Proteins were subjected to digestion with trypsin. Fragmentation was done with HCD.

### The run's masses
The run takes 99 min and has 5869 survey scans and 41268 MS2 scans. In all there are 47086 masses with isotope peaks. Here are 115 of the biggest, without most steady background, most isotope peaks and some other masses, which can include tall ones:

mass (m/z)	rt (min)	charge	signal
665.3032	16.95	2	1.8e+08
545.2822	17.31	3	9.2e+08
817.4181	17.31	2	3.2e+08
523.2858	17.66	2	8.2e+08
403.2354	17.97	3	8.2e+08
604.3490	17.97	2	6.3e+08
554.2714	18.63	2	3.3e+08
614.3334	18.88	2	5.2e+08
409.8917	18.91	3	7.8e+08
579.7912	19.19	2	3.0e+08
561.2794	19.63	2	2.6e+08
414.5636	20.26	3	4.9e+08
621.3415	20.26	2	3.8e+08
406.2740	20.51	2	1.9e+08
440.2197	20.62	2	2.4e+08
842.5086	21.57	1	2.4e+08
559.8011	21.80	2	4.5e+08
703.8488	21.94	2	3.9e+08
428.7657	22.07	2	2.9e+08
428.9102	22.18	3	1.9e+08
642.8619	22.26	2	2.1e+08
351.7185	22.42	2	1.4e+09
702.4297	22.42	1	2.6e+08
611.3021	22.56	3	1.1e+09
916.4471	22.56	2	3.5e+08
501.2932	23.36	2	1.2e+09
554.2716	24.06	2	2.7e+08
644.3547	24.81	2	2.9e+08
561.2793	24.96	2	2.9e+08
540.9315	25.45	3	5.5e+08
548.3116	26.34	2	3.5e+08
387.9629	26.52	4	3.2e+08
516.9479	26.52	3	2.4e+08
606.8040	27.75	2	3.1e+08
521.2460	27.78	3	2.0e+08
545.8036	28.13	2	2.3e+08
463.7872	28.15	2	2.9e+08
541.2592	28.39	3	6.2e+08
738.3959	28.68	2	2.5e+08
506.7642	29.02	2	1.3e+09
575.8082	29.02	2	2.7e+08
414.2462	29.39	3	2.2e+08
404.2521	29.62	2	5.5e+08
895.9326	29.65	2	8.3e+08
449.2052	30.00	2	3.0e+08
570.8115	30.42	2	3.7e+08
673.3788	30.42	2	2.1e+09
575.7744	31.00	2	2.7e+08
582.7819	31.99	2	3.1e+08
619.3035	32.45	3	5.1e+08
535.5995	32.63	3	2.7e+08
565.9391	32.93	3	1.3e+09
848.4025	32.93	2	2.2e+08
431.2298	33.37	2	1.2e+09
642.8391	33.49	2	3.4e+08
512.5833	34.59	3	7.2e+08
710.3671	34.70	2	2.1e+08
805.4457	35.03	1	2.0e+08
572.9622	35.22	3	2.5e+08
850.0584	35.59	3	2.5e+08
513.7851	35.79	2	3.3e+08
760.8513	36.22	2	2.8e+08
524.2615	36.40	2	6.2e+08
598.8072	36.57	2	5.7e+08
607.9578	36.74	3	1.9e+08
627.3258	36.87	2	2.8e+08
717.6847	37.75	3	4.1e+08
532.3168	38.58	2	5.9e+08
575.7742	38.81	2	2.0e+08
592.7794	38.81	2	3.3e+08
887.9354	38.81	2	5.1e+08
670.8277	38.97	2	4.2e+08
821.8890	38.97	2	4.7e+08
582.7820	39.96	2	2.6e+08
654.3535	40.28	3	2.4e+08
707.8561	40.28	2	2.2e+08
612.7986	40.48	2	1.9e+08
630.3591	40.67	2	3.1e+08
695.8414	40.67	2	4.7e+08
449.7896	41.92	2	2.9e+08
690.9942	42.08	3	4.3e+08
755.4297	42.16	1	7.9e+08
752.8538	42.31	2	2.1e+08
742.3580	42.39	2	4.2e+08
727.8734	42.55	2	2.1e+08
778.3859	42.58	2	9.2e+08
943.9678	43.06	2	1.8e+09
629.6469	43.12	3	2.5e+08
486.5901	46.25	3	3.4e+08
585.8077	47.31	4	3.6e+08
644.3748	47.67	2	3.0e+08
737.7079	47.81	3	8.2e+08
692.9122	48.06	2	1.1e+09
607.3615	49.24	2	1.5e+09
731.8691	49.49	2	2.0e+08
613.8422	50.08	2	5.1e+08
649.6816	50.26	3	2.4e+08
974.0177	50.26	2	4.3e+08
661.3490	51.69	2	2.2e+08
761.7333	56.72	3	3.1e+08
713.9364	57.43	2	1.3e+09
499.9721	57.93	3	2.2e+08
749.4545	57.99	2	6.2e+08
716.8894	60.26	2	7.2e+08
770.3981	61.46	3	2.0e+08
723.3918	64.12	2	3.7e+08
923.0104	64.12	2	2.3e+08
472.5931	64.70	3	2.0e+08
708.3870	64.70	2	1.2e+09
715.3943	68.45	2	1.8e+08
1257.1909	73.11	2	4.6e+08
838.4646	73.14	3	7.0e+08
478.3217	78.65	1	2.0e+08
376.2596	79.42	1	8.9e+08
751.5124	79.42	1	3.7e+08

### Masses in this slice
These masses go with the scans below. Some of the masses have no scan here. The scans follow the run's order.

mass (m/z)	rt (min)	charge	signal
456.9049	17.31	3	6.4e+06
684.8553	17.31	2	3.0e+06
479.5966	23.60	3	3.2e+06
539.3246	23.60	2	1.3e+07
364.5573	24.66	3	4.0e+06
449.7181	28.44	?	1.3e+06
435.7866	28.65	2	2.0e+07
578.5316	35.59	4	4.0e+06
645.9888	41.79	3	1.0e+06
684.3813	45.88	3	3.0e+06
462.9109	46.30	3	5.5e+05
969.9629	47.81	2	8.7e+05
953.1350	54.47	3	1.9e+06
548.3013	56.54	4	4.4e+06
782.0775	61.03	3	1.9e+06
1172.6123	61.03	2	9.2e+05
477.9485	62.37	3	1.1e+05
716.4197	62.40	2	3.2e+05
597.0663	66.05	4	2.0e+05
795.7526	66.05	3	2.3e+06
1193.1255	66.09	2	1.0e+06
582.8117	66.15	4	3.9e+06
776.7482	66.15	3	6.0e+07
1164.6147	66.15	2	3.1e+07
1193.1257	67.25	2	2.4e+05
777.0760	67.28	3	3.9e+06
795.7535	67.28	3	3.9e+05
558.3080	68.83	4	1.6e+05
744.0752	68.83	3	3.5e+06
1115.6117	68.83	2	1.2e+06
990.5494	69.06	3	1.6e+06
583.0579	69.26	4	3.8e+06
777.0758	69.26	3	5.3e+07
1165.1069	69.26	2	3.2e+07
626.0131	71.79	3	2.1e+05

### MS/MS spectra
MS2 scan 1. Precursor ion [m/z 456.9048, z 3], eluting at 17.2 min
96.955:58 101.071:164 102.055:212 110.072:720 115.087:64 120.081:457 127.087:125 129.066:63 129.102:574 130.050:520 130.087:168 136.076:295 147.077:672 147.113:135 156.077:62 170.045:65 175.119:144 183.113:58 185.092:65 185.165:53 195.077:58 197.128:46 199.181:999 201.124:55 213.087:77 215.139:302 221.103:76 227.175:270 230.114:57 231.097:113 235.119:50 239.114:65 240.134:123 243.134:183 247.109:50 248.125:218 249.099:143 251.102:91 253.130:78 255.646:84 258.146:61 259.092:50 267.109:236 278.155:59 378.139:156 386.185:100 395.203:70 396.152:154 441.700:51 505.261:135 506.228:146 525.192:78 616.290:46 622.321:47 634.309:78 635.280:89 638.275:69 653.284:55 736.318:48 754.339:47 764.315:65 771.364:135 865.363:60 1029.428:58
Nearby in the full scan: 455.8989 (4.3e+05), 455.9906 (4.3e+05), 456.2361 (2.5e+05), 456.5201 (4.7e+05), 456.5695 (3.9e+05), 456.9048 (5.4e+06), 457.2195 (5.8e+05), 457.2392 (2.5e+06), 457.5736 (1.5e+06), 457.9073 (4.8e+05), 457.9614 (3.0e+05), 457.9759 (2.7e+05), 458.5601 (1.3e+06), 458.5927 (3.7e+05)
Top candidate: ILLEEHEKETQ
Estimated confidence: 0.99
What each peak is: Imm-Q 101.07; Imm-E 102.06; Imm-H 110.07; y1-H2O 129.07; y1-NH3 130.05; y1 147.08; a2 199.18; internal-LE-CO 215.14; b2 227.18; y2-H2O 230.11; y2-NH3 231.10; internal-EH-CO 239.11; internal-EK-H2O 240.13; internal-LE 243.13; y2 248.13; internal-EH-H2O 249.10; internal-EK 258.15; internal-EE 259.09; internal-EH 267.11; internal-EEH-H2O 378.14; y6(2+) 386.19; internal-HEK 395.20; internal-EEH 396.15; y7-H2O(2+) 441.70; y4 505.26; y8-H2O(2+) 506.23; internal-EEHE 525.19; y5-H2O 616.29; y5 634.31; y6-NH3 754.34; y6 771.36

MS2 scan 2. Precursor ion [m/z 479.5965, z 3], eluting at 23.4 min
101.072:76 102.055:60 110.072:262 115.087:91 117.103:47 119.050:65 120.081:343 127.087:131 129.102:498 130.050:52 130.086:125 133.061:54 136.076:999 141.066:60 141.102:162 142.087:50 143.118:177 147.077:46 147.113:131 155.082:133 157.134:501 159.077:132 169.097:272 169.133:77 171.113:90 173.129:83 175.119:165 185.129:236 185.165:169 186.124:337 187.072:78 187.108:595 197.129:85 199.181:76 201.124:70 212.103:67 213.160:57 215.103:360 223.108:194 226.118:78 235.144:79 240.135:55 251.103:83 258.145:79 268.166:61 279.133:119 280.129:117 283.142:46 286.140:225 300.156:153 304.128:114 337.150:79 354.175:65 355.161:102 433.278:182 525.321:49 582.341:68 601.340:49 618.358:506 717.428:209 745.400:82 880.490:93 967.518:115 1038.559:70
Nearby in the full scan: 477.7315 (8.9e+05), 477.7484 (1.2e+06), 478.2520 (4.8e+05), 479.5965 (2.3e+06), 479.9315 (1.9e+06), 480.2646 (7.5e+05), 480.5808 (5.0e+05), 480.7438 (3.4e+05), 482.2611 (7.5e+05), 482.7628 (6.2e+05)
Top candidate: LADVASYVGQK(cam)TK
Estimated confidence: 0.75
What each peak is: Imm-Q 101.07; y1-H2O 129.10; y1-NH3 130.09; Imm-Y 136.08; y1 147.11; a2 157.13; b2 185.13; internal-VAS-H2O 240.14; internal-VAS 258.15; internal-ADV 286.14; b3 300.16; y3 433.28; y5 618.36; y6 717.43; y7 880.49; y8 967.52; y9 1038.56

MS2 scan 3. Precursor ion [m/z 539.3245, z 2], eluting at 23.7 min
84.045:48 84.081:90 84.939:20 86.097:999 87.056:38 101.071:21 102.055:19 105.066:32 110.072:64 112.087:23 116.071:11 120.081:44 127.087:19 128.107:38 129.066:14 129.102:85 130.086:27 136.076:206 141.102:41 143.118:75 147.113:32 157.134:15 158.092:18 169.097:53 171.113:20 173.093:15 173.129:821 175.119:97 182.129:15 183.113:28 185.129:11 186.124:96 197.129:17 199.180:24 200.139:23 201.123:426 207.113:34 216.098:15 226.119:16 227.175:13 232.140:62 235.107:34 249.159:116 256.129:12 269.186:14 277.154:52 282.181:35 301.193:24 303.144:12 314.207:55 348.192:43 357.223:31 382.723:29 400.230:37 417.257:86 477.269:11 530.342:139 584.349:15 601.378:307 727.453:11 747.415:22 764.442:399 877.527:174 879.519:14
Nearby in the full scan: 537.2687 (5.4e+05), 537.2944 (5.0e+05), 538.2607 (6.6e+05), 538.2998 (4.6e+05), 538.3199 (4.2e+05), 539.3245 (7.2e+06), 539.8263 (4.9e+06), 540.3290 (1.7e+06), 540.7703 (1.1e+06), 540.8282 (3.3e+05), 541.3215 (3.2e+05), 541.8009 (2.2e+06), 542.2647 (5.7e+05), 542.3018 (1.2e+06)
Top candidate: TVIRFVTNK
Estimated confidence: 0.70
Close rivals: TVIFRVTNK 0.10
Two adjacent residues could be the other way round.
What each peak is under the best match: Imm-K-NH3 84.08; Imm-L/I 86.10; Imm-N 87.06; Imm-R-NH3 112.09; Imm-F 120.08; y1-H2O 129.10; y1-NH3 130.09; y1 147.11; a2 173.13; b2-H2O 183.11; b2 201.12; internal-TN 216.10; b3 314.21; internal-FVT 348.19; y6(2+) 382.72; y6-NH3 747.42; y6 764.44; y7 877.53

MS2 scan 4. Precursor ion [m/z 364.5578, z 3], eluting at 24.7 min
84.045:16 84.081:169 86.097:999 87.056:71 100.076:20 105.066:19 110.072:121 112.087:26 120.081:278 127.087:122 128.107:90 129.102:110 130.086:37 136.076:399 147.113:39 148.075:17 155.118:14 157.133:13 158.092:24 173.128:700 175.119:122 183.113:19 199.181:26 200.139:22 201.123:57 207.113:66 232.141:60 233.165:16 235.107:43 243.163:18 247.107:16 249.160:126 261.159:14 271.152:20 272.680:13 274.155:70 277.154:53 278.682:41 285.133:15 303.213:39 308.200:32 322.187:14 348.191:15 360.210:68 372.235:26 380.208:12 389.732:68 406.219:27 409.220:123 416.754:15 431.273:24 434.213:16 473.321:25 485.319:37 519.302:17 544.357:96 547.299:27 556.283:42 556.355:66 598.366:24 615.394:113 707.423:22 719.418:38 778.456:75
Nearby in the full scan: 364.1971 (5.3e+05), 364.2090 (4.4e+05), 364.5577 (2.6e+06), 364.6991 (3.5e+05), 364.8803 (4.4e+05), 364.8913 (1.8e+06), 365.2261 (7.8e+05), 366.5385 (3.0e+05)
Top candidate: TVIR(me)FVTNK
Estimated confidence: 0.35
What each peak is: Imm-K-NH3 84.08; Imm-L/I 86.10; Imm-N 87.06; Imm-F 120.08; y1-H2O 129.10; y1-NH3 130.09; y1 147.11; a2 173.13; b2-H2O 183.11; b2 201.12; internal-FVT 348.19; y6(2+) 389.73; internal-IR(me)F 431.27; y6 778.46

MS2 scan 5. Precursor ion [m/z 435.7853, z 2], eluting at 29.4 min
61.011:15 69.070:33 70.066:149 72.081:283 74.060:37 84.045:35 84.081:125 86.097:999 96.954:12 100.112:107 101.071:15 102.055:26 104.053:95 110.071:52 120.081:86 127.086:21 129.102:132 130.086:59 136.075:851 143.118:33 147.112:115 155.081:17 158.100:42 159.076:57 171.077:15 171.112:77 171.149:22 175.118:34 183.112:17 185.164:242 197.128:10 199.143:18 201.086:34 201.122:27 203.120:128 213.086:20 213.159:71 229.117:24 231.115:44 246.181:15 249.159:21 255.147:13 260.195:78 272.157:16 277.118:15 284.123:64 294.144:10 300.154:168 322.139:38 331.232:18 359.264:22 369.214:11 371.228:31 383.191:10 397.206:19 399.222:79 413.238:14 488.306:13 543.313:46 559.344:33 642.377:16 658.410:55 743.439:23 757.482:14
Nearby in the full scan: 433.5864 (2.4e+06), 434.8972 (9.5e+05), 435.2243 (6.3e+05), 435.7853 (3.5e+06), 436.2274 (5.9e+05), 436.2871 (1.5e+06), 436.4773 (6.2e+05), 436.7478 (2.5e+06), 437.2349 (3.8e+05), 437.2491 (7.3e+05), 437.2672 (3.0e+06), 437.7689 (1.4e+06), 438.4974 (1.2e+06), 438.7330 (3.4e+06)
Top candidate: not identified

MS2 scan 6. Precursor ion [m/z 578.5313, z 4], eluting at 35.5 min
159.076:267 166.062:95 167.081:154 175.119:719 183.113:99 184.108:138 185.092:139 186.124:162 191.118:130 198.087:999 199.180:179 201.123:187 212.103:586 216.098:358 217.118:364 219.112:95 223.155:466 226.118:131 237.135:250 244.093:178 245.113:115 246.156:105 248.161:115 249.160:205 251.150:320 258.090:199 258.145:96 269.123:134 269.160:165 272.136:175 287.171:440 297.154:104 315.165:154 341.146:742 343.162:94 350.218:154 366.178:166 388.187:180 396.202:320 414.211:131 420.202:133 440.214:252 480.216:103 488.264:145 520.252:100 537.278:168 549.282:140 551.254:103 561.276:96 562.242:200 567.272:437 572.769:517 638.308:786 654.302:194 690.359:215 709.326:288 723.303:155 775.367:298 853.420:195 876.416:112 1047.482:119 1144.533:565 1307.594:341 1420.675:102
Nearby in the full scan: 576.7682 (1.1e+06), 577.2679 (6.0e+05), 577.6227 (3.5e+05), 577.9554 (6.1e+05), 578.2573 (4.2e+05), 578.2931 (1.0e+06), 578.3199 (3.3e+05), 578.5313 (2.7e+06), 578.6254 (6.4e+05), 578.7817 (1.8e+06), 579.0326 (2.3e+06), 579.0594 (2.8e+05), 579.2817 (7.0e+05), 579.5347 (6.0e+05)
Top candidate: ASGVPNEVHIYPGNTHAFMNR
Estimated confidence: 0.99
What each peak is: b2 159.08; y1 175.12; internal-PN-CO 184.11; internal-AF-CO 191.12; b3-H2O 198.09; internal-PN 212.10; b3 216.10; internal-AF 219.11; internal-HI-CO 223.16; internal-VH 237.14; internal-NE 244.09; internal-HI 251.15; internal-PGN 269.12; y2-NH3 272.14; a4 287.17; b4-H2O 297.15; b4 315.17; internal-PNE 341.15; internal-NEV 343.16; internal-VHI 350.22; internal-EVH 366.18; y6(2+) 388.19; internal-HIY 414.21; y3 420.20; internal-VPNE 440.21; y4 567.27; y10(2+) 572.77; y5 638.31; y11(2+) 654.30; internal-PNEVHI 690.36; y6 775.37; y7 876.42; y9 1047.48; y10 1144.53; y11 1307.59; y12 1420.68

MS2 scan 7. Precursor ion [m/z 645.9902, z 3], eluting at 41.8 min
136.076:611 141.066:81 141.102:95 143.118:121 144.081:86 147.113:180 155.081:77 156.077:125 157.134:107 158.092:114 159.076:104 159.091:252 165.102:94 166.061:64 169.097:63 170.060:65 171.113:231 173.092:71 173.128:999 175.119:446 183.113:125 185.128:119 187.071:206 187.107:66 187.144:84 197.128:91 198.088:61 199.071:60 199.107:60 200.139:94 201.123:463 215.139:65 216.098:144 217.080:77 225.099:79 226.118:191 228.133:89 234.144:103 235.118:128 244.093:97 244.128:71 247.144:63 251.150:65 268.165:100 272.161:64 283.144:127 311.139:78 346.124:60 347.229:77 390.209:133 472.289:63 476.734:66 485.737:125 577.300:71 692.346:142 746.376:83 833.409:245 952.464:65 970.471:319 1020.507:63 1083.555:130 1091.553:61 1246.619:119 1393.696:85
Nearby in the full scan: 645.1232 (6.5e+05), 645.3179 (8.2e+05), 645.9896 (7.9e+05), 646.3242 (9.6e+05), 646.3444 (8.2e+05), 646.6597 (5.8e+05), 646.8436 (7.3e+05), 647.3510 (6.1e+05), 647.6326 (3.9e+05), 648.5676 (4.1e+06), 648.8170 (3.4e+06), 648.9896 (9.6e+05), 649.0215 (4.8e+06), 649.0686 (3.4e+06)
Top candidate: LGEGSVFYIHSNLESQR
Estimated confidence: 0.99
What each peak is: Imm-Y 136.08; a2 143.12; y1-NH3 158.09; b2 171.11; y1 175.12; internal-GSV-H2O 226.12; internal-GEG 244.09; internal-GSV 244.13; a3 272.16; y3 390.21; y8-H2O(2+) 476.73; y8(2+) 485.74; y6 746.38; y7 833.41; y8-H2O 952.46; y8 970.47; y9 1083.56; y10 1246.62; y11 1393.70

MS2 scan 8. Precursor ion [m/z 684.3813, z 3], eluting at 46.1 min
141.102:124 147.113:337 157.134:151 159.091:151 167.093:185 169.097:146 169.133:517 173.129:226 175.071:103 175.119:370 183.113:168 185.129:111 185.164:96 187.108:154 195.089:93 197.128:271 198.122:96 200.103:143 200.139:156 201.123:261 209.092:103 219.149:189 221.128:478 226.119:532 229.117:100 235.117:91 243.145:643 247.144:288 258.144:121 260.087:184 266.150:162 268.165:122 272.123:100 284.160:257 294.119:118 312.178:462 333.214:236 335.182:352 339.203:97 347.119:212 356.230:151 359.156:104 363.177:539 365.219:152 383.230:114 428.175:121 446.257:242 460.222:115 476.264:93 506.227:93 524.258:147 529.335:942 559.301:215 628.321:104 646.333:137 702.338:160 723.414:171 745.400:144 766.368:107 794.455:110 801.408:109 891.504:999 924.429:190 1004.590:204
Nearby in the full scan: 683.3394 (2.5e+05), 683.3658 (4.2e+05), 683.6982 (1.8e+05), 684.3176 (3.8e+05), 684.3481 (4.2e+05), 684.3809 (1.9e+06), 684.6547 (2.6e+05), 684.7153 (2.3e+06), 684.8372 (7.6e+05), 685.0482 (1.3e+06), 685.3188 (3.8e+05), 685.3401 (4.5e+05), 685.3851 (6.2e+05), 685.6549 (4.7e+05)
Top candidate: AK(carb)LSSGDVFVIPAGHPVSVK
Estimated confidence: 0.75
Close rivals: (carb)-AKLSSGDVFVIPAGHPVSVK 0.15
The fragments leave the site open.
What each peak is under the best match: y1 147.11; b2-NH3 226.12; b2 243.15; internal-SGD 260.09; internal-PVS-H2O 266.15; internal-GDV 272.12; internal-PVS 284.16; y3 333.21; b3-NH3 339.20; internal-SSGD 347.12; b3 356.23; internal-SGDV 359.16; internal-PAGH 363.18; internal-PVSV 383.23; y9(2+) 446.26; y5 529.34; internal-PAGHPV 559.30; b7 702.34; y7 723.41; y8 794.46; b8 801.41; y9 891.50; y10 1004.59

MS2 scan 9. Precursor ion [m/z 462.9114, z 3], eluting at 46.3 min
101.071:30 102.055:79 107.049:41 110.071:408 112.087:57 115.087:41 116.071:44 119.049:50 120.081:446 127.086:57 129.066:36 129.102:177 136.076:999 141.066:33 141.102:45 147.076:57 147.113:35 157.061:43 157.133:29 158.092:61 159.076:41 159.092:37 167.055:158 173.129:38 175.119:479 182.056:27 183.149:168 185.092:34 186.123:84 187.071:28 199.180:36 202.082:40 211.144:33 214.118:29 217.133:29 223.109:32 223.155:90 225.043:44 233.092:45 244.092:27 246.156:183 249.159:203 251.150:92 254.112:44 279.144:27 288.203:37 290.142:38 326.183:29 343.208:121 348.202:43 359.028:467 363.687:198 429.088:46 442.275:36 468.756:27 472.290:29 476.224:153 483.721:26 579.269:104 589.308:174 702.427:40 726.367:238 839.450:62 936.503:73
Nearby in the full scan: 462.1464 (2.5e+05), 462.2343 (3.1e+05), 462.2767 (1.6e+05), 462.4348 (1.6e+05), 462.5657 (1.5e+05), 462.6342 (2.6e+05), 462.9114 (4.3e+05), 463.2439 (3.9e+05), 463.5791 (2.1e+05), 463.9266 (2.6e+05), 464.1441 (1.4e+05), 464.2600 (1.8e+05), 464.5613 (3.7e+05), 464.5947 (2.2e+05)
Top candidate: LYSSPIHIWDR
Estimated confidence: 0.99
What each peak is: Imm-H 110.07; Imm-R-NH3 112.09; Imm-Y 136.08; y1-NH3 158.09; Imm-W 159.09; y1 175.12; internal-PI-CO 183.15; internal-SP 185.09; internal-PI 211.14; internal-IH-CO 223.16; a2 249.16; internal-IH 251.15; y2 290.14; internal-PIH 348.20; y5(2+) 363.69; y7(2+) 468.76; y3 476.22; y4 589.31; y5 726.37; y6 839.45; y7 936.50

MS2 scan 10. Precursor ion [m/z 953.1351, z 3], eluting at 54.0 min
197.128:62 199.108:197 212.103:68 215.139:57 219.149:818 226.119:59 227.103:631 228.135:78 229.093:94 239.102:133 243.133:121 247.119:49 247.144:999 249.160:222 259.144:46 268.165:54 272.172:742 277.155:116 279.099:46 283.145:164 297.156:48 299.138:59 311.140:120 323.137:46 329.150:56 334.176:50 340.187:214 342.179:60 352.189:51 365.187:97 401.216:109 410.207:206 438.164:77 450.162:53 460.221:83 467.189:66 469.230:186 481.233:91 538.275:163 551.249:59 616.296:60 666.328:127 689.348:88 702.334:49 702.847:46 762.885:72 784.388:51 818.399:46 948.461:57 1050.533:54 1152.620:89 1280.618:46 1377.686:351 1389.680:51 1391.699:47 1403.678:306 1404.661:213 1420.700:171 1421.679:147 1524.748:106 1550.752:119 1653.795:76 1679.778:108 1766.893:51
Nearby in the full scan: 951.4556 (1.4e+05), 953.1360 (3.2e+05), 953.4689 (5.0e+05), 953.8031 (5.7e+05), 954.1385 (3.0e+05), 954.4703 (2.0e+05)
Top candidate: unassigned

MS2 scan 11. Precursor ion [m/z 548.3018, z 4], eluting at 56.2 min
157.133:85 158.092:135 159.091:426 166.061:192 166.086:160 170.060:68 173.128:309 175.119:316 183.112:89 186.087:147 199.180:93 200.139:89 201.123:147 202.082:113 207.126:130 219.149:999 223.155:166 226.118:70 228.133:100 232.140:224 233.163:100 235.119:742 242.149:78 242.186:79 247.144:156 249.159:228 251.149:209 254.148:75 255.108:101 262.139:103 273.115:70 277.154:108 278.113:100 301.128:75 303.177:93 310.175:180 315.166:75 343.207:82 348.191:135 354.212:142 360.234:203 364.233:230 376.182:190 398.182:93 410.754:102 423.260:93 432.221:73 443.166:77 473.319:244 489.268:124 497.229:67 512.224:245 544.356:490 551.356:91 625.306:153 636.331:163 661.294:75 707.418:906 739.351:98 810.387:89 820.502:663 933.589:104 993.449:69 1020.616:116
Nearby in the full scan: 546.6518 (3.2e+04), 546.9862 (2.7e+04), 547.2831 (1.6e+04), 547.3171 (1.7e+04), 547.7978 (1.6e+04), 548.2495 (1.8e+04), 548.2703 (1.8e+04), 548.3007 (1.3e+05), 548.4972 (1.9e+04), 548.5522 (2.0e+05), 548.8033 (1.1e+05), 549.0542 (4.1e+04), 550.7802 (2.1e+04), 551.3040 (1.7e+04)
Top candidate: FVPHYNLNANSIIYALKGR
Estimated confidence: 0.50
Close rivals: FVPHYNLNANSILYALKGR 0.50
I/L variants: identical fragment masses.
What each peak is under the best match: y1-NH3 158.09; internal-SI-CO 173.13; y1 175.12; internal-SI-H2O 183.11; internal-NA 186.09; internal-NL-CO 200.14; internal-SI 201.12; internal-NS 202.08; a2 219.15; internal-NL 228.13; y2 232.14; internal-PH 235.12; internal-LK 242.19; b2 247.14; internal-IY-CO 249.16; internal-IY 277.15; internal-YN 278.11; internal-HY 301.13; internal-NSI 315.17; y3-NH3 343.21; internal-IYA 348.19; y6(2+) 354.21; y3 360.23; internal-PHY 398.18; y7(2+) 410.75; y4 473.32; internal-PHYN 512.22; y5 544.36; internal-PHYNL 625.31; y6 707.42; internal-PHYNLN 739.35; y7 820.50; y8 933.59; y9 1020.62

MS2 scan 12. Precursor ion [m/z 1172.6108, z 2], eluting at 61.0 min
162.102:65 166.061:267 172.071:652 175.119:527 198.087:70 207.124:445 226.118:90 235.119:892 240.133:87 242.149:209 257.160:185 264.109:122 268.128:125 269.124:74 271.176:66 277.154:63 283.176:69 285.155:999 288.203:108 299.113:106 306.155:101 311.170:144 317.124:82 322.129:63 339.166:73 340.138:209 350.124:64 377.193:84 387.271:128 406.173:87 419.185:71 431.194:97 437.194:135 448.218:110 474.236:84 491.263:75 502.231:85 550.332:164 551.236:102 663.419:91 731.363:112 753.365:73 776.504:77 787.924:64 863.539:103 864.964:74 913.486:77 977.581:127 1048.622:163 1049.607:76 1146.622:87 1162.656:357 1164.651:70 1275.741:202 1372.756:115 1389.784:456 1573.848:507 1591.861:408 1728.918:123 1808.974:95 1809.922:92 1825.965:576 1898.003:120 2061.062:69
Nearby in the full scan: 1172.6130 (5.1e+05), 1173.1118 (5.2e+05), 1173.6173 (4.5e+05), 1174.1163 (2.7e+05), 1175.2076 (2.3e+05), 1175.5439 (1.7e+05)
Top candidate: NGIYAPHW(ox)NINANSLLYVIR
Estimated confidence: 0.90
What each peak is: b2 172.07; y1 175.12; internal-PH-CO 207.12; internal-PH 235.12; a3 257.16; b3-NH3 268.13; y2-NH3 271.18; internal-IY 277.15; b3 285.16; y2 288.20; internal-APH 306.16; internal-W(ox)N 317.12; internal-HW(ox) 340.14; y3 387.27; b4-NH3 431.19; internal-PHW(ox) 437.19; b4 448.22; b5-NH3 502.23; y4 550.33; internal-PHW(ox)N 551.24; y5 663.42; b7 753.37; y6 776.50; y13-NH3(2+) 787.92; y7 863.54; y14(2+) 864.96; y15(2+) 913.49; y8 977.58; y9 1048.62; y10 1162.66; y11 1275.74; y12-NH3 1372.76; y12 1389.78; y13-H2O 1573.85; y13 1591.86; y14 1728.92; y15 1825.97

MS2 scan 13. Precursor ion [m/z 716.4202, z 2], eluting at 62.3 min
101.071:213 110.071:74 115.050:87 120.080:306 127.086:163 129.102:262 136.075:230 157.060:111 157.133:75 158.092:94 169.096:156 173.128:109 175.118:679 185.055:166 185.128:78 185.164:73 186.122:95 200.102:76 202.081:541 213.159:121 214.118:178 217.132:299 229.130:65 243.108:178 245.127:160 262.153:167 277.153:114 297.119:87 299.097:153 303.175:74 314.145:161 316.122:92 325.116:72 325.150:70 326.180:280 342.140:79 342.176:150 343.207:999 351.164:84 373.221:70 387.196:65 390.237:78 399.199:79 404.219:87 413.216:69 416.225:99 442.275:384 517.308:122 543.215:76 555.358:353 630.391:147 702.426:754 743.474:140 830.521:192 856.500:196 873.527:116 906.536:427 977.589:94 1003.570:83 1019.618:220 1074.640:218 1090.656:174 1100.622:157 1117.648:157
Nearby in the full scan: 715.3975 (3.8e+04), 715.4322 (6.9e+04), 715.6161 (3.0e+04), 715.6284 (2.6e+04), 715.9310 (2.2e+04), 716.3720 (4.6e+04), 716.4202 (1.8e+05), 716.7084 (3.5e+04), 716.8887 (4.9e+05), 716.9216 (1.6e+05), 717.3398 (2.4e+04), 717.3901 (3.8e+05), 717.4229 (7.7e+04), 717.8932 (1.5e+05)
Top candidate: VNQAIYLLITGAR
Estimated confidence: 0.99
What each peak is: Imm-Q 101.07; Imm-Y 136.08; y1-NH3 158.09; y1 175.12; a2 186.12; b2 214.12; y2-NH3 229.13; y3 303.18; internal-NQA 314.15; b3-NH3 325.15; b3 342.18; y4-NH3 387.20; internal-IYL 390.24; y4 404.22; b4 413.22; y5 517.31; y6 630.39; y7 743.47; y8 906.54; y9 1019.62; y10 1090.66

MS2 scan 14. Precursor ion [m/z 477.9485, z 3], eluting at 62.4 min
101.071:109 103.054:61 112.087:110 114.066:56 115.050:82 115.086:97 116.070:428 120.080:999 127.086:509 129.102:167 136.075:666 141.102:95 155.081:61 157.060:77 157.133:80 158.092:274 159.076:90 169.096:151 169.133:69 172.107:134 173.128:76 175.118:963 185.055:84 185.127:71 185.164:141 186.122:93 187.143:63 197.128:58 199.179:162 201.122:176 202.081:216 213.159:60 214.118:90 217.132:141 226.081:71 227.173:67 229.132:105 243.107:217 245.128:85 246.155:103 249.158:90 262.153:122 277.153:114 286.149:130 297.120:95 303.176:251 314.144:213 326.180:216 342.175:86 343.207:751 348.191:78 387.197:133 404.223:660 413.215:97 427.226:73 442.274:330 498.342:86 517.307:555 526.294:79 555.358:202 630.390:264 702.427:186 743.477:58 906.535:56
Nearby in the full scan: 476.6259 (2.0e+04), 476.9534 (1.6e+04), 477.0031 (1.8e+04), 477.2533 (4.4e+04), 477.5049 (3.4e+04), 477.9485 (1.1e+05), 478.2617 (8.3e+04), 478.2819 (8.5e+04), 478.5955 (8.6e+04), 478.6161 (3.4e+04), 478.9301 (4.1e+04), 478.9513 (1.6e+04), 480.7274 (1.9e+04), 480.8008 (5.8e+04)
The same neutral mass as scan 13, in a different charge state and at about the same time. Shared peaks include scan 13's b4, y1, y3, y4, y5, y6, y7 and y8.
Top candidate: VNQAIYLLITGAR
Estimated confidence: 0.99
What each peak is: Imm-Q 101.07; Imm-R-NH3 112.09; Imm-Y 136.08; y1-NH3 158.09; y1 175.12; a2 186.12; b2 214.12; y2 246.16; y3-NH3 286.15; y3 303.18; internal-NQA 314.14; b3 342.18; internal-AIY 348.19; y4-NH3 387.20; y4 404.22; b4 413.22; internal-NQAI 427.23; y5 517.31; b5 526.29; y6 630.39; y7 743.48; y8 906.54

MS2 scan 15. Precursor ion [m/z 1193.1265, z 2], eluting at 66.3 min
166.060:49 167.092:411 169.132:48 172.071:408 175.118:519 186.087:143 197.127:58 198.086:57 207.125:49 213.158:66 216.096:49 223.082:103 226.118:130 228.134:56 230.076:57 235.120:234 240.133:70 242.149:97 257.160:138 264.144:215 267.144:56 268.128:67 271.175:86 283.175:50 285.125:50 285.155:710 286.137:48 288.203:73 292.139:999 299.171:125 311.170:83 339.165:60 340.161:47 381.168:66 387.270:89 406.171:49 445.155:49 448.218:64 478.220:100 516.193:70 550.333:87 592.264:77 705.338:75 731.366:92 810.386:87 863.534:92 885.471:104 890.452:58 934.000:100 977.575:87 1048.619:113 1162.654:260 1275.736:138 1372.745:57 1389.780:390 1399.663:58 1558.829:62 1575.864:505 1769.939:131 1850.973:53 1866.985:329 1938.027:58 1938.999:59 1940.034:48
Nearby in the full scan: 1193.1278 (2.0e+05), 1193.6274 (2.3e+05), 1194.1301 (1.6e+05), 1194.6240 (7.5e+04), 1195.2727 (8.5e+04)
Compared with scan 12, the neutral mass is about 41.03 Da heavier. Recurring here: scan 12's y3, y4, y7, y8, y9, y10, y11 and y12. Moved by the same mass, divided by the ion's charge: that scan's y14 to 1769.94, y14(2+) to 885.47, y15 to 1866.99, y15(2+) to 934.00.
Top candidate: NGIYAPH(cam)WNINANSLLYVIR
Estimated confidence: 0.90
What each peak is: b2 172.07; y1 175.12; internal-NA 186.09; internal-VI 213.16; internal-NI 228.13; a3 257.16; internal-PH(cam)-CO 264.14; b3-H2O 267.14; b3-NH3 268.13; y2-NH3 271.18; b3 285.16; y2 288.20; internal-PH(cam) 292.14; internal-INA 299.17; internal-H(cam)W 381.17; y3 387.27; b4 448.22; internal-PH(cam)W 478.22; y4 550.33; internal-PH(cam)WN 592.26; b7 810.39; y7 863.53; y14(2+) 885.47; y15(2+) 934.00; y8 977.58; y9 1048.62; y10 1162.65; y11 1275.74; y12-NH3 1372.75; y12 1389.78; y13-NH3 1558.83; y13 1575.86; y14 1769.94; y15 1866.99; y16 1938.03

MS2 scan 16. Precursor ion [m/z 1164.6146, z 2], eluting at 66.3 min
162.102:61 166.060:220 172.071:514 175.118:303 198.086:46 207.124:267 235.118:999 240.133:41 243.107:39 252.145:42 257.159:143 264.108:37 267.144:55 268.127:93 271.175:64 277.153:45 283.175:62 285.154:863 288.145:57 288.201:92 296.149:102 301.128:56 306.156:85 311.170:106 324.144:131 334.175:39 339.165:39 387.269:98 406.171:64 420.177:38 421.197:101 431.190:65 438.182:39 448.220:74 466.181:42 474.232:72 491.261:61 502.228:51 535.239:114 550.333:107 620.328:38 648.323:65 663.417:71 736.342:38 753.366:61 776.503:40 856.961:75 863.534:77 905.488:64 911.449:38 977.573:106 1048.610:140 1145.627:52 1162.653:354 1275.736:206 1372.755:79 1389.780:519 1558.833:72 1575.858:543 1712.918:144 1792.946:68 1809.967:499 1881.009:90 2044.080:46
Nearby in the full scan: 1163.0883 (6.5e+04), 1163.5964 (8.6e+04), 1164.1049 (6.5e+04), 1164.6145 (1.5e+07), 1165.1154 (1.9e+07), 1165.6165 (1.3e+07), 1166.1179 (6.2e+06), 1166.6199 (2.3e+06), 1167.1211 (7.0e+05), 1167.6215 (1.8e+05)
Relative to scan 15, the neutral mass is about 57.02 Da lighter. Shared peaks include scan 15's y4, y7, y8, y9, y10, y11, y12 and y13. Shifted by that mass, divided by the ion's charge: that scan's b7 to 753.37, y14 to 1712.92, y14(2+) to 856.96, y15 to 1809.97, y15(2+) to 905.49.
Top candidate: NGIYAPHWNINANSLLYVIR
Estimated confidence: 0.99
What each peak is: b2 172.07; y1 175.12; internal-PH-CO 207.12; internal-PH 235.12; a3 257.16; b3-H2O 267.14; b3-NH3 268.13; y2-NH3 271.18; internal-IY 277.15; b3 285.15; y2 288.20; internal-HW-CO 296.15; internal-WN 301.13; internal-APH 306.16; internal-HW 324.14; internal-GIY 334.18; y3 387.27; internal-PHW 421.20; b4-NH3 431.19; b4 448.22; b5-NH3 502.23; internal-PHWN 535.24; y4 550.33; internal-PHWNI 648.32; y5 663.42; b7-NH3 736.34; b7 753.37; y6 776.50; y14(2+) 856.96; y7 863.53; y15(2+) 905.49; y8 977.57; y9 1048.61; y10-NH3 1145.63; y10 1162.65; y11 1275.74; y12-NH3 1372.76; y12 1389.78; y13-NH3 1558.83; y13 1575.86; y14 1712.92; y15-NH3 1792.95; y15 1809.97; y16 1881.01; y17 2044.08

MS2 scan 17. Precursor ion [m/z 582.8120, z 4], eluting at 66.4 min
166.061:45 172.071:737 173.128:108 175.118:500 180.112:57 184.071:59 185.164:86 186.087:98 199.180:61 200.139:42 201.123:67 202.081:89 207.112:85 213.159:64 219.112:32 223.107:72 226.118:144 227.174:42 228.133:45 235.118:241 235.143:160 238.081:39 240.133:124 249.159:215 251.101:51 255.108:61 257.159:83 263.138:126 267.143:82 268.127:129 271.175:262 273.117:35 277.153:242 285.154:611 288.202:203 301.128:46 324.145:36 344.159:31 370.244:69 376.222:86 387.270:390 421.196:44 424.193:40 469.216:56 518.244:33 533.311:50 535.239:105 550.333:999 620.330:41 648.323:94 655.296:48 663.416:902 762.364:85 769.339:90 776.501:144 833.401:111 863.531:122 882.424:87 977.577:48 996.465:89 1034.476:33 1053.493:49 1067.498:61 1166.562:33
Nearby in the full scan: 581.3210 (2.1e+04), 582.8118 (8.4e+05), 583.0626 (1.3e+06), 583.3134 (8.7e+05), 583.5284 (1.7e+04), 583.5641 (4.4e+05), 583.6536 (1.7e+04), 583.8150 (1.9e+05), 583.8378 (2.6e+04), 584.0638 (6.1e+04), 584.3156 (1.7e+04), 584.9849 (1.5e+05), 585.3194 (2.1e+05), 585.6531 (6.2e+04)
The same neutral mass as scan 16, in a different charge state and at about the same time. Shared peaks include scan 16's y1, y2, y3, y4, y5, y6, y7 and y8.
Top candidate: NGIYAPHWNINANSLLYVIR
Estimated confidence: 0.99
What each peak is: b2 172.07; internal-SL-CO 173.13; y1 175.12; internal-NS-H2O 184.07; internal-VI-CO 185.16; internal-NA 186.09; internal-LL-CO 199.18; internal-NI-CO 200.14; internal-SL 201.12; internal-NS 202.08; internal-VI 213.16; internal-LL 227.17; internal-NI 228.13; internal-PH 235.12; internal-YV-CO 235.14; internal-IY-CO 249.16; internal-ANS-H2O 255.11; a3 257.16; internal-YV 263.14; b3-H2O 267.14; b3-NH3 268.13; y2-NH3 271.18; internal-ANS 273.12; internal-IY 277.15; b3 285.15; y2 288.20; internal-WN 301.13; internal-HW 324.15; y3-NH3 370.24; internal-LYV 376.22; y3 387.27; internal-PHW 421.20; internal-YAPH 469.22; b9-H2O(2+) 518.24; y4-NH3 533.31; internal-PHWN 535.24; y4 550.33; internal-PHWNI 648.32; y5 663.42; internal-PHWNIN 762.36; y6 776.50; b15(2+) 833.40; y7 863.53; y8 977.58; b9 1053.49; b10 1166.56

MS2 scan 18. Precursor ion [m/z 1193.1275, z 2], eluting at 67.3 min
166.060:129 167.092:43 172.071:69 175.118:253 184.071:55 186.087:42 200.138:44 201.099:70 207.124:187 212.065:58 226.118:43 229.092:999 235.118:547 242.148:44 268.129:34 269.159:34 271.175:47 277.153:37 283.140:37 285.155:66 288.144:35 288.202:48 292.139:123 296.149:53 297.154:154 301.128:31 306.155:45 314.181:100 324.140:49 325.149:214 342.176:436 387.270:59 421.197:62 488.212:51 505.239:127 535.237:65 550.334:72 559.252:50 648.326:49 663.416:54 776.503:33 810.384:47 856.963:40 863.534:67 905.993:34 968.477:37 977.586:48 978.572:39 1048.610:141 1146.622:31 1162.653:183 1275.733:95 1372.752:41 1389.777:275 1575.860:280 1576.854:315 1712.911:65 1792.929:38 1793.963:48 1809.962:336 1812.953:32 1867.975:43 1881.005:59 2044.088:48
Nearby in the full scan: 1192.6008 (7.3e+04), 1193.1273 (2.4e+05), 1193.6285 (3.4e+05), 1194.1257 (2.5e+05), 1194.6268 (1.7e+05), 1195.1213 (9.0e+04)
The same precursor as scan 15. A modification may sit on another residue here, which would move the fragments between the two sites. Shared peaks include scan 15's y3, y4, y7, y9, y10, y11, y12 and y13.
Top candidate: (cam)-NGIYAPHWNINANSLLYVIR
Estimated confidence: 0.90
What each peak is: b1 172.07; y1 175.12; internal-NA 186.09; a2 201.10; internal-PH-CO 207.12; b2-NH3 212.07; b2 229.09; internal-PH 235.12; y2-NH3 271.18; internal-IY 277.15; y2 288.20; internal-WN 301.13; internal-APH 306.16; a3 314.18; b3-NH3 325.15; b3 342.18; y3 387.27; internal-PHW 421.20; b4-NH3 488.21; b4 505.24; internal-PHWN 535.24; y4 550.33; b5-NH3 559.25; internal-PHWNI 648.33; y5 663.42; y6 776.50; b7 810.38; y14(2+) 856.96; y7 863.53; y9 1048.61; y10 1162.65; y11 1275.73; y12-NH3 1372.75; y12 1389.78; y13 1575.86; y13 iso1 1576.85; y14 1712.91; y15-NH3 1792.93; y15 1809.96; y16 1881.01

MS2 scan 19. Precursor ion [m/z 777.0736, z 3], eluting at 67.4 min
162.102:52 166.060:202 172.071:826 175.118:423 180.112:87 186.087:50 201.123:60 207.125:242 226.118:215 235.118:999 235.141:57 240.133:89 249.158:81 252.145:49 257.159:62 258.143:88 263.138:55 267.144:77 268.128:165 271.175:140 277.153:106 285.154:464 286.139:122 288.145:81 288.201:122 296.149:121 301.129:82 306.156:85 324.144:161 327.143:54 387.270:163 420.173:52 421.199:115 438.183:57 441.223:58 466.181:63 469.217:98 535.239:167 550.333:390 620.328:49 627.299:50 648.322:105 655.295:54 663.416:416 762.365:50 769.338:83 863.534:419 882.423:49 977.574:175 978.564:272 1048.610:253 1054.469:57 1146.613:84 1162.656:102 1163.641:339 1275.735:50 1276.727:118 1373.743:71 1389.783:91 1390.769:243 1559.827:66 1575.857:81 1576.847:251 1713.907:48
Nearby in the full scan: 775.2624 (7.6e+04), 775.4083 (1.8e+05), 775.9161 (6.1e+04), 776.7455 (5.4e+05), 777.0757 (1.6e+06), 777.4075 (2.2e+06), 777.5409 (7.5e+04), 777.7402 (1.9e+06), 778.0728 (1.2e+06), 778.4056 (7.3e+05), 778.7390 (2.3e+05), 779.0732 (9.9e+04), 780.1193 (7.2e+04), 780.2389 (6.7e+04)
Compared with scan 17, the neutral mass is about 0.98 Da heavier. Recurring here: that scan's b3, y1, y2, y3, y4, y5, y7 and y8. Moved by the same mass: scan 17's b9 to 1054.47.
Top candidate: NGIYAPHWN(deam)INANSLLYVIR
Estimated confidence: 0.65
Close rivals: NGIYAPHWNIN(deam)ANSLLYVIR 0.30
The fragments leave the site open.
What each peak is under the best match: b2 172.07; y1 175.12; internal-NA 186.09; internal-SL 201.12; internal-PH-CO 207.13; internal-PH 235.12; internal-YV-CO 235.14; internal-IY-CO 249.16; a3 257.16; internal-YV 263.14; b3-H2O 267.14; b3-NH3 268.13; y2-NH3 271.18; internal-IY 277.15; b3 285.15; y2 288.20; internal-HW-CO 296.15; internal-APH 306.16; internal-HW 324.14; y3 387.27; internal-PHW 421.20; internal-YAPH 469.22; y4 550.33; y5 663.42; y7 863.53; y8 977.57; y9 1048.61; b9 1054.47; y10 1162.66; y11 1275.74; y12-NH3 1373.74; y12 1390.77; y13-NH3 1559.83; y13 1576.85; y14 1713.91

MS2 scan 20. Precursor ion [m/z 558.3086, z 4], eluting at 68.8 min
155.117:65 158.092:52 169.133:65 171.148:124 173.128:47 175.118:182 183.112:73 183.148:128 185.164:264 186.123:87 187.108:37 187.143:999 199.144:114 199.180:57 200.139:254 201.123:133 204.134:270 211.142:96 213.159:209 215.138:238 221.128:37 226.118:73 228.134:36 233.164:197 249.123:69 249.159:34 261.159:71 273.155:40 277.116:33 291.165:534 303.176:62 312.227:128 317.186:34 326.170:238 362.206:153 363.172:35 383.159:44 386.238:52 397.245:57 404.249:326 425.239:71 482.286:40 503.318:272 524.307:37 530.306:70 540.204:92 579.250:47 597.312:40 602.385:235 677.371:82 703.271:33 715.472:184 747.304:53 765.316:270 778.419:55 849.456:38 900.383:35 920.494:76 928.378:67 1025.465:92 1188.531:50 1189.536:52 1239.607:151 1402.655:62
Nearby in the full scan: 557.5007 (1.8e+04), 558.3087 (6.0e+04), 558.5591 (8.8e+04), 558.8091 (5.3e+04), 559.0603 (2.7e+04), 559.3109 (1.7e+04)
Top candidate: TIFLPQHTDADYILVVLSGK
Estimated confidence: 0.99
What each peak is: internal-VV-CO 171.15; internal-LS-CO 173.13; internal-LS-H2O 183.11; internal-LP-CO 183.15; internal-LV-CO 185.16; y2-H2O 186.12; y2-NH3 187.11; a2 187.14; internal-VV 199.14; internal-LS 201.12; y2 204.13; internal-LP 211.14; internal-LV 213.16; b2 215.14; internal-PQ 226.12; internal-IF-CO 233.16; internal-IF 261.16; y3-H2O 273.16; y3 291.17; internal-LVV 312.23; b3 362.21; y4-H2O 386.24; y4 404.25; y5 503.32; internal-PQHTD 579.25; y6 602.39; y7 715.47; b8-H2O 920.49; b11 1239.61; b12 1402.66

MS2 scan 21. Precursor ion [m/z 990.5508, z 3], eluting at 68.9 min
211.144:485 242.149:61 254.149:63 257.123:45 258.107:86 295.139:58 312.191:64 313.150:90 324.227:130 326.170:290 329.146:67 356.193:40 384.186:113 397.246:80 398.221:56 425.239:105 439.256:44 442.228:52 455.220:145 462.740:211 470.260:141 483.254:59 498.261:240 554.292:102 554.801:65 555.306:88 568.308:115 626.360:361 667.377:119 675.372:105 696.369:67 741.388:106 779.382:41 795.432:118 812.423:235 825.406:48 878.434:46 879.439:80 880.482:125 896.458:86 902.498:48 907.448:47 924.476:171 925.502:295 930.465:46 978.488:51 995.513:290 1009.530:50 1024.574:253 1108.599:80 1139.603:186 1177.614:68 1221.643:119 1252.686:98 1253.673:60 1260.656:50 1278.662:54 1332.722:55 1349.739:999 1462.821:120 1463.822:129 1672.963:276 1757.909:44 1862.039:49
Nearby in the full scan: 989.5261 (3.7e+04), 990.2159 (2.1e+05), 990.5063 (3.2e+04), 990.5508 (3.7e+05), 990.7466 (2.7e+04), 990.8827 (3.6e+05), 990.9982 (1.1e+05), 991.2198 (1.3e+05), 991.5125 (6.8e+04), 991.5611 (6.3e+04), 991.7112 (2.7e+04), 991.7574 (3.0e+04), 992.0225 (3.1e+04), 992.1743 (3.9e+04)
Top candidate: VPTNAALQEALSTPILPLDVLADRPPEK via the M+1 peak
Estimated confidence: 0.85
Close rivals: PVTNAALQEALSTPILPLDVLADRPPEK via the M+1 peak 0.10
Two adjacent residues could be the other way round.
What each peak is under the best match: internal-PI 211.14; internal-LQ 242.15; internal-NAA 257.12; internal-QE 258.11; internal-PTN-H2O 295.14; internal-TPI 312.19; internal-PTN 313.15; internal-PIL 324.23; internal-PLD 326.17; internal-QEA 329.15; internal-PTNA 384.19; internal-PLDV 425.24; internal-LPLD 439.26; internal-ALQE 442.23; y4 470.26; b5 483.25; b6 554.29; internal-PTNAAL 568.31; y5 626.36; b7 667.38; y12(2+) 675.37; y6 741.39; b8 795.43; y7 812.42; b9-NH3 907.45; b9 924.48; y8 925.50; b10-NH3 978.49; b10 995.51; y9 1024.57; b11 1108.60; y10 1139.60; b12-H2O 1177.61; y11 1252.69; b13-H2O 1278.66; y12-NH3 1332.72; y12 1349.74; y13 1462.82; y13 iso1 1463.82; y15 1672.96

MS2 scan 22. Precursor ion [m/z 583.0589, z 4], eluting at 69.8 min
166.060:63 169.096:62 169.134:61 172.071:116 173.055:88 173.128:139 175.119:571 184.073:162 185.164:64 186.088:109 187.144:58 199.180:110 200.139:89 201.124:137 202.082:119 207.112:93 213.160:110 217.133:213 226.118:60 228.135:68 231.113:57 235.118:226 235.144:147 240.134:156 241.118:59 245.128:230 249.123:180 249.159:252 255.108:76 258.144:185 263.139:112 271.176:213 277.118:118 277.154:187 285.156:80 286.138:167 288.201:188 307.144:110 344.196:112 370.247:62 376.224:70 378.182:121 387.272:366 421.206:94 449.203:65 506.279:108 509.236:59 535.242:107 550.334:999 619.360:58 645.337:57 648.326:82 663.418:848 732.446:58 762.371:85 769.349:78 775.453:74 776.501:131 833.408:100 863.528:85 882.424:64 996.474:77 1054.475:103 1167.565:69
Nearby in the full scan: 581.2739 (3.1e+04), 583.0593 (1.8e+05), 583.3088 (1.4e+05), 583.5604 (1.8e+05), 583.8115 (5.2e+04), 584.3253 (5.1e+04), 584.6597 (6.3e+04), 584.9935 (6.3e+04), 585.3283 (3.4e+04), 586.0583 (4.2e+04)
Against scan 17, this peptide measures about 0.99 Da heavier. Shared peaks include scan 17's y1, y2, y3, y4, y5, y6 and y7. Shifted by that mass: scan 17's b2 to 173.06, b3 to 286.14, b9 to 1054.48, b10 to 1167.57.
Top candidate: N(deam)GIYAPHWNINANSLLYVIR
Estimated confidence: 0.95
What each peak is: internal-AP 169.10; b2 173.06; internal-SL-CO 173.13; y1 175.12; internal-NS-H2O 184.07; internal-VI-CO 185.16; internal-NA 186.09; internal-NI-CO 200.14; internal-SL 201.12; internal-NS 202.08; internal-VI 213.16; internal-NI 228.14; internal-PH 235.12; internal-YV-CO 235.14; internal-IY-CO 249.16; a3 258.14; internal-YV 263.14; y2-NH3 271.18; internal-IY 277.15; b3 286.14; y2 288.20; y3-NH3 370.25; internal-LYV 376.22; y3 387.27; a4 421.21; b4 449.20; internal-PHWN 535.24; y4 550.33; internal-PHWNI 648.33; y5 663.42; internal-PHWNIN 762.37; y6 776.50; y7 863.53; b9 1054.48; b10 1167.57

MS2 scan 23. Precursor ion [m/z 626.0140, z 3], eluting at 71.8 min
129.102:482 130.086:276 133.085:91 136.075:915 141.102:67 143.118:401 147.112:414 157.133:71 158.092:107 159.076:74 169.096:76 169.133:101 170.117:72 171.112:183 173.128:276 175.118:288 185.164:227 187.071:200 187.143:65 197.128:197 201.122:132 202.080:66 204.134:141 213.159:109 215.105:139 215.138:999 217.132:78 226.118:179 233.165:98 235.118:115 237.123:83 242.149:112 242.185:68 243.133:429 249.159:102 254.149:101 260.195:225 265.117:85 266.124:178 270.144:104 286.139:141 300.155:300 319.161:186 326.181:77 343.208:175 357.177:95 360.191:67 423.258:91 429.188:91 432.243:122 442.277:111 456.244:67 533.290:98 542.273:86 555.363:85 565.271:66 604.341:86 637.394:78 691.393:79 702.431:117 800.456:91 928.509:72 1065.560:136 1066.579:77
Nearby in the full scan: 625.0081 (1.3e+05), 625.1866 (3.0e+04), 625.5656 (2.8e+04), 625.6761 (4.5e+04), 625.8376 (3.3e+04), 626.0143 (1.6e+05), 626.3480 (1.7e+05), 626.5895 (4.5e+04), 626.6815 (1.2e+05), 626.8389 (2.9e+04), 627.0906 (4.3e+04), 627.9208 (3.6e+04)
Top candidate: LEGIVDAIHQYLTYLK
Estimated confidence: 0.99
What each peak is: y1-H2O 129.10; y1-NH3 130.09; Imm-Y 136.08; internal-GI-CO 143.12; y1 147.11; internal-EG-CO 159.08; internal-GI 171.11; internal-IV-CO 185.16; internal-EG 187.07; internal-IV 213.16; a2 215.14; internal-TY-CO 237.12; y2-H2O 242.19; b2 243.13; y4-NH3(2+) 254.15; y2 260.20; internal-TY 265.12; internal-HQ 266.12; internal-VDA 286.14; b3 300.16; y3 423.26; internal-HQY 429.19; y7-NH3(2+) 456.24; y8(2+) 533.29; internal-IHQY 542.27; y5 637.39; y6 800.46; y7 928.51; y8 1065.56

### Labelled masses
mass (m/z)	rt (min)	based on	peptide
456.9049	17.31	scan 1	ILLEEHEKETQ
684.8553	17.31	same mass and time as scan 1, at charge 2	ILLEEHEKETQ
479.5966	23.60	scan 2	LADVASYVGQK(cam)TK (uncertain)
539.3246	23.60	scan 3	TVIRFVTNK (uncertain)
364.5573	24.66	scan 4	TVIR(me)FVTNK (only a guess)
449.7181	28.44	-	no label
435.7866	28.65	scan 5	no label
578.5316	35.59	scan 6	ASGVPNEVHIYPGNTHAFMNR
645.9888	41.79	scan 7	LGEGSVFYIHSNLESQR
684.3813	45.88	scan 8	AK(carb)LSSGDVFVIPAGHPVSVK (site uncertain)
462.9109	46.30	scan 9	LYSSPIHIWDR
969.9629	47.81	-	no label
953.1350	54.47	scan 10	no label
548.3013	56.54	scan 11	FVPHYNLNANSIIYALKGR (I or L uncertain)
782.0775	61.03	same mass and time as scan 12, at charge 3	NGIYAPHW(ox)NINANSLLYVIR
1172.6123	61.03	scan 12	NGIYAPHW(ox)NINANSLLYVIR
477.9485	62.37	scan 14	VNQAIYLLITGAR
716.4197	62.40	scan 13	VNQAIYLLITGAR
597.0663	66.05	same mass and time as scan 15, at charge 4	NGIYAPH(cam)WNINANSLLYVIR
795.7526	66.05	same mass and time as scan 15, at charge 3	NGIYAPH(cam)WNINANSLLYVIR
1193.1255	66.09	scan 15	NGIYAPH(cam)WNINANSLLYVIR
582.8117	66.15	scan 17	NGIYAPHWNINANSLLYVIR
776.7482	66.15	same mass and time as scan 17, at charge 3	NGIYAPHWNINANSLLYVIR
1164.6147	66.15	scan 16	NGIYAPHWNINANSLLYVIR
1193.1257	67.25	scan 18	(cam)-NGIYAPHWNINANSLLYVIR
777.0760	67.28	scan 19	NGIYAPHWN(deam)INANSLLYVIR (site uncertain)
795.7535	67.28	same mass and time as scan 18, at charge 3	(cam)-NGIYAPHWNINANSLLYVIR
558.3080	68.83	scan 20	TIFLPQHTDADYILVVLSGK
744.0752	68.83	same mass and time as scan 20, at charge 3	TIFLPQHTDADYILVVLSGK
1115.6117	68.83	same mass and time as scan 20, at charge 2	TIFLPQHTDADYILVVLSGK
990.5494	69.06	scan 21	VPTNAALQEALSTPILPLDVLADRPPEK via the M+1 peak
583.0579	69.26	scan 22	N(deam)GIYAPHWNINANSLLYVIR
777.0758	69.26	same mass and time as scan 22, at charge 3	N(deam)GIYAPHWNINANSLLYVIR
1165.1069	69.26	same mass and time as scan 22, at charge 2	N(deam)GIYAPHWNINANSLLYVIR
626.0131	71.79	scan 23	LEGIVDAIHQYLTYLK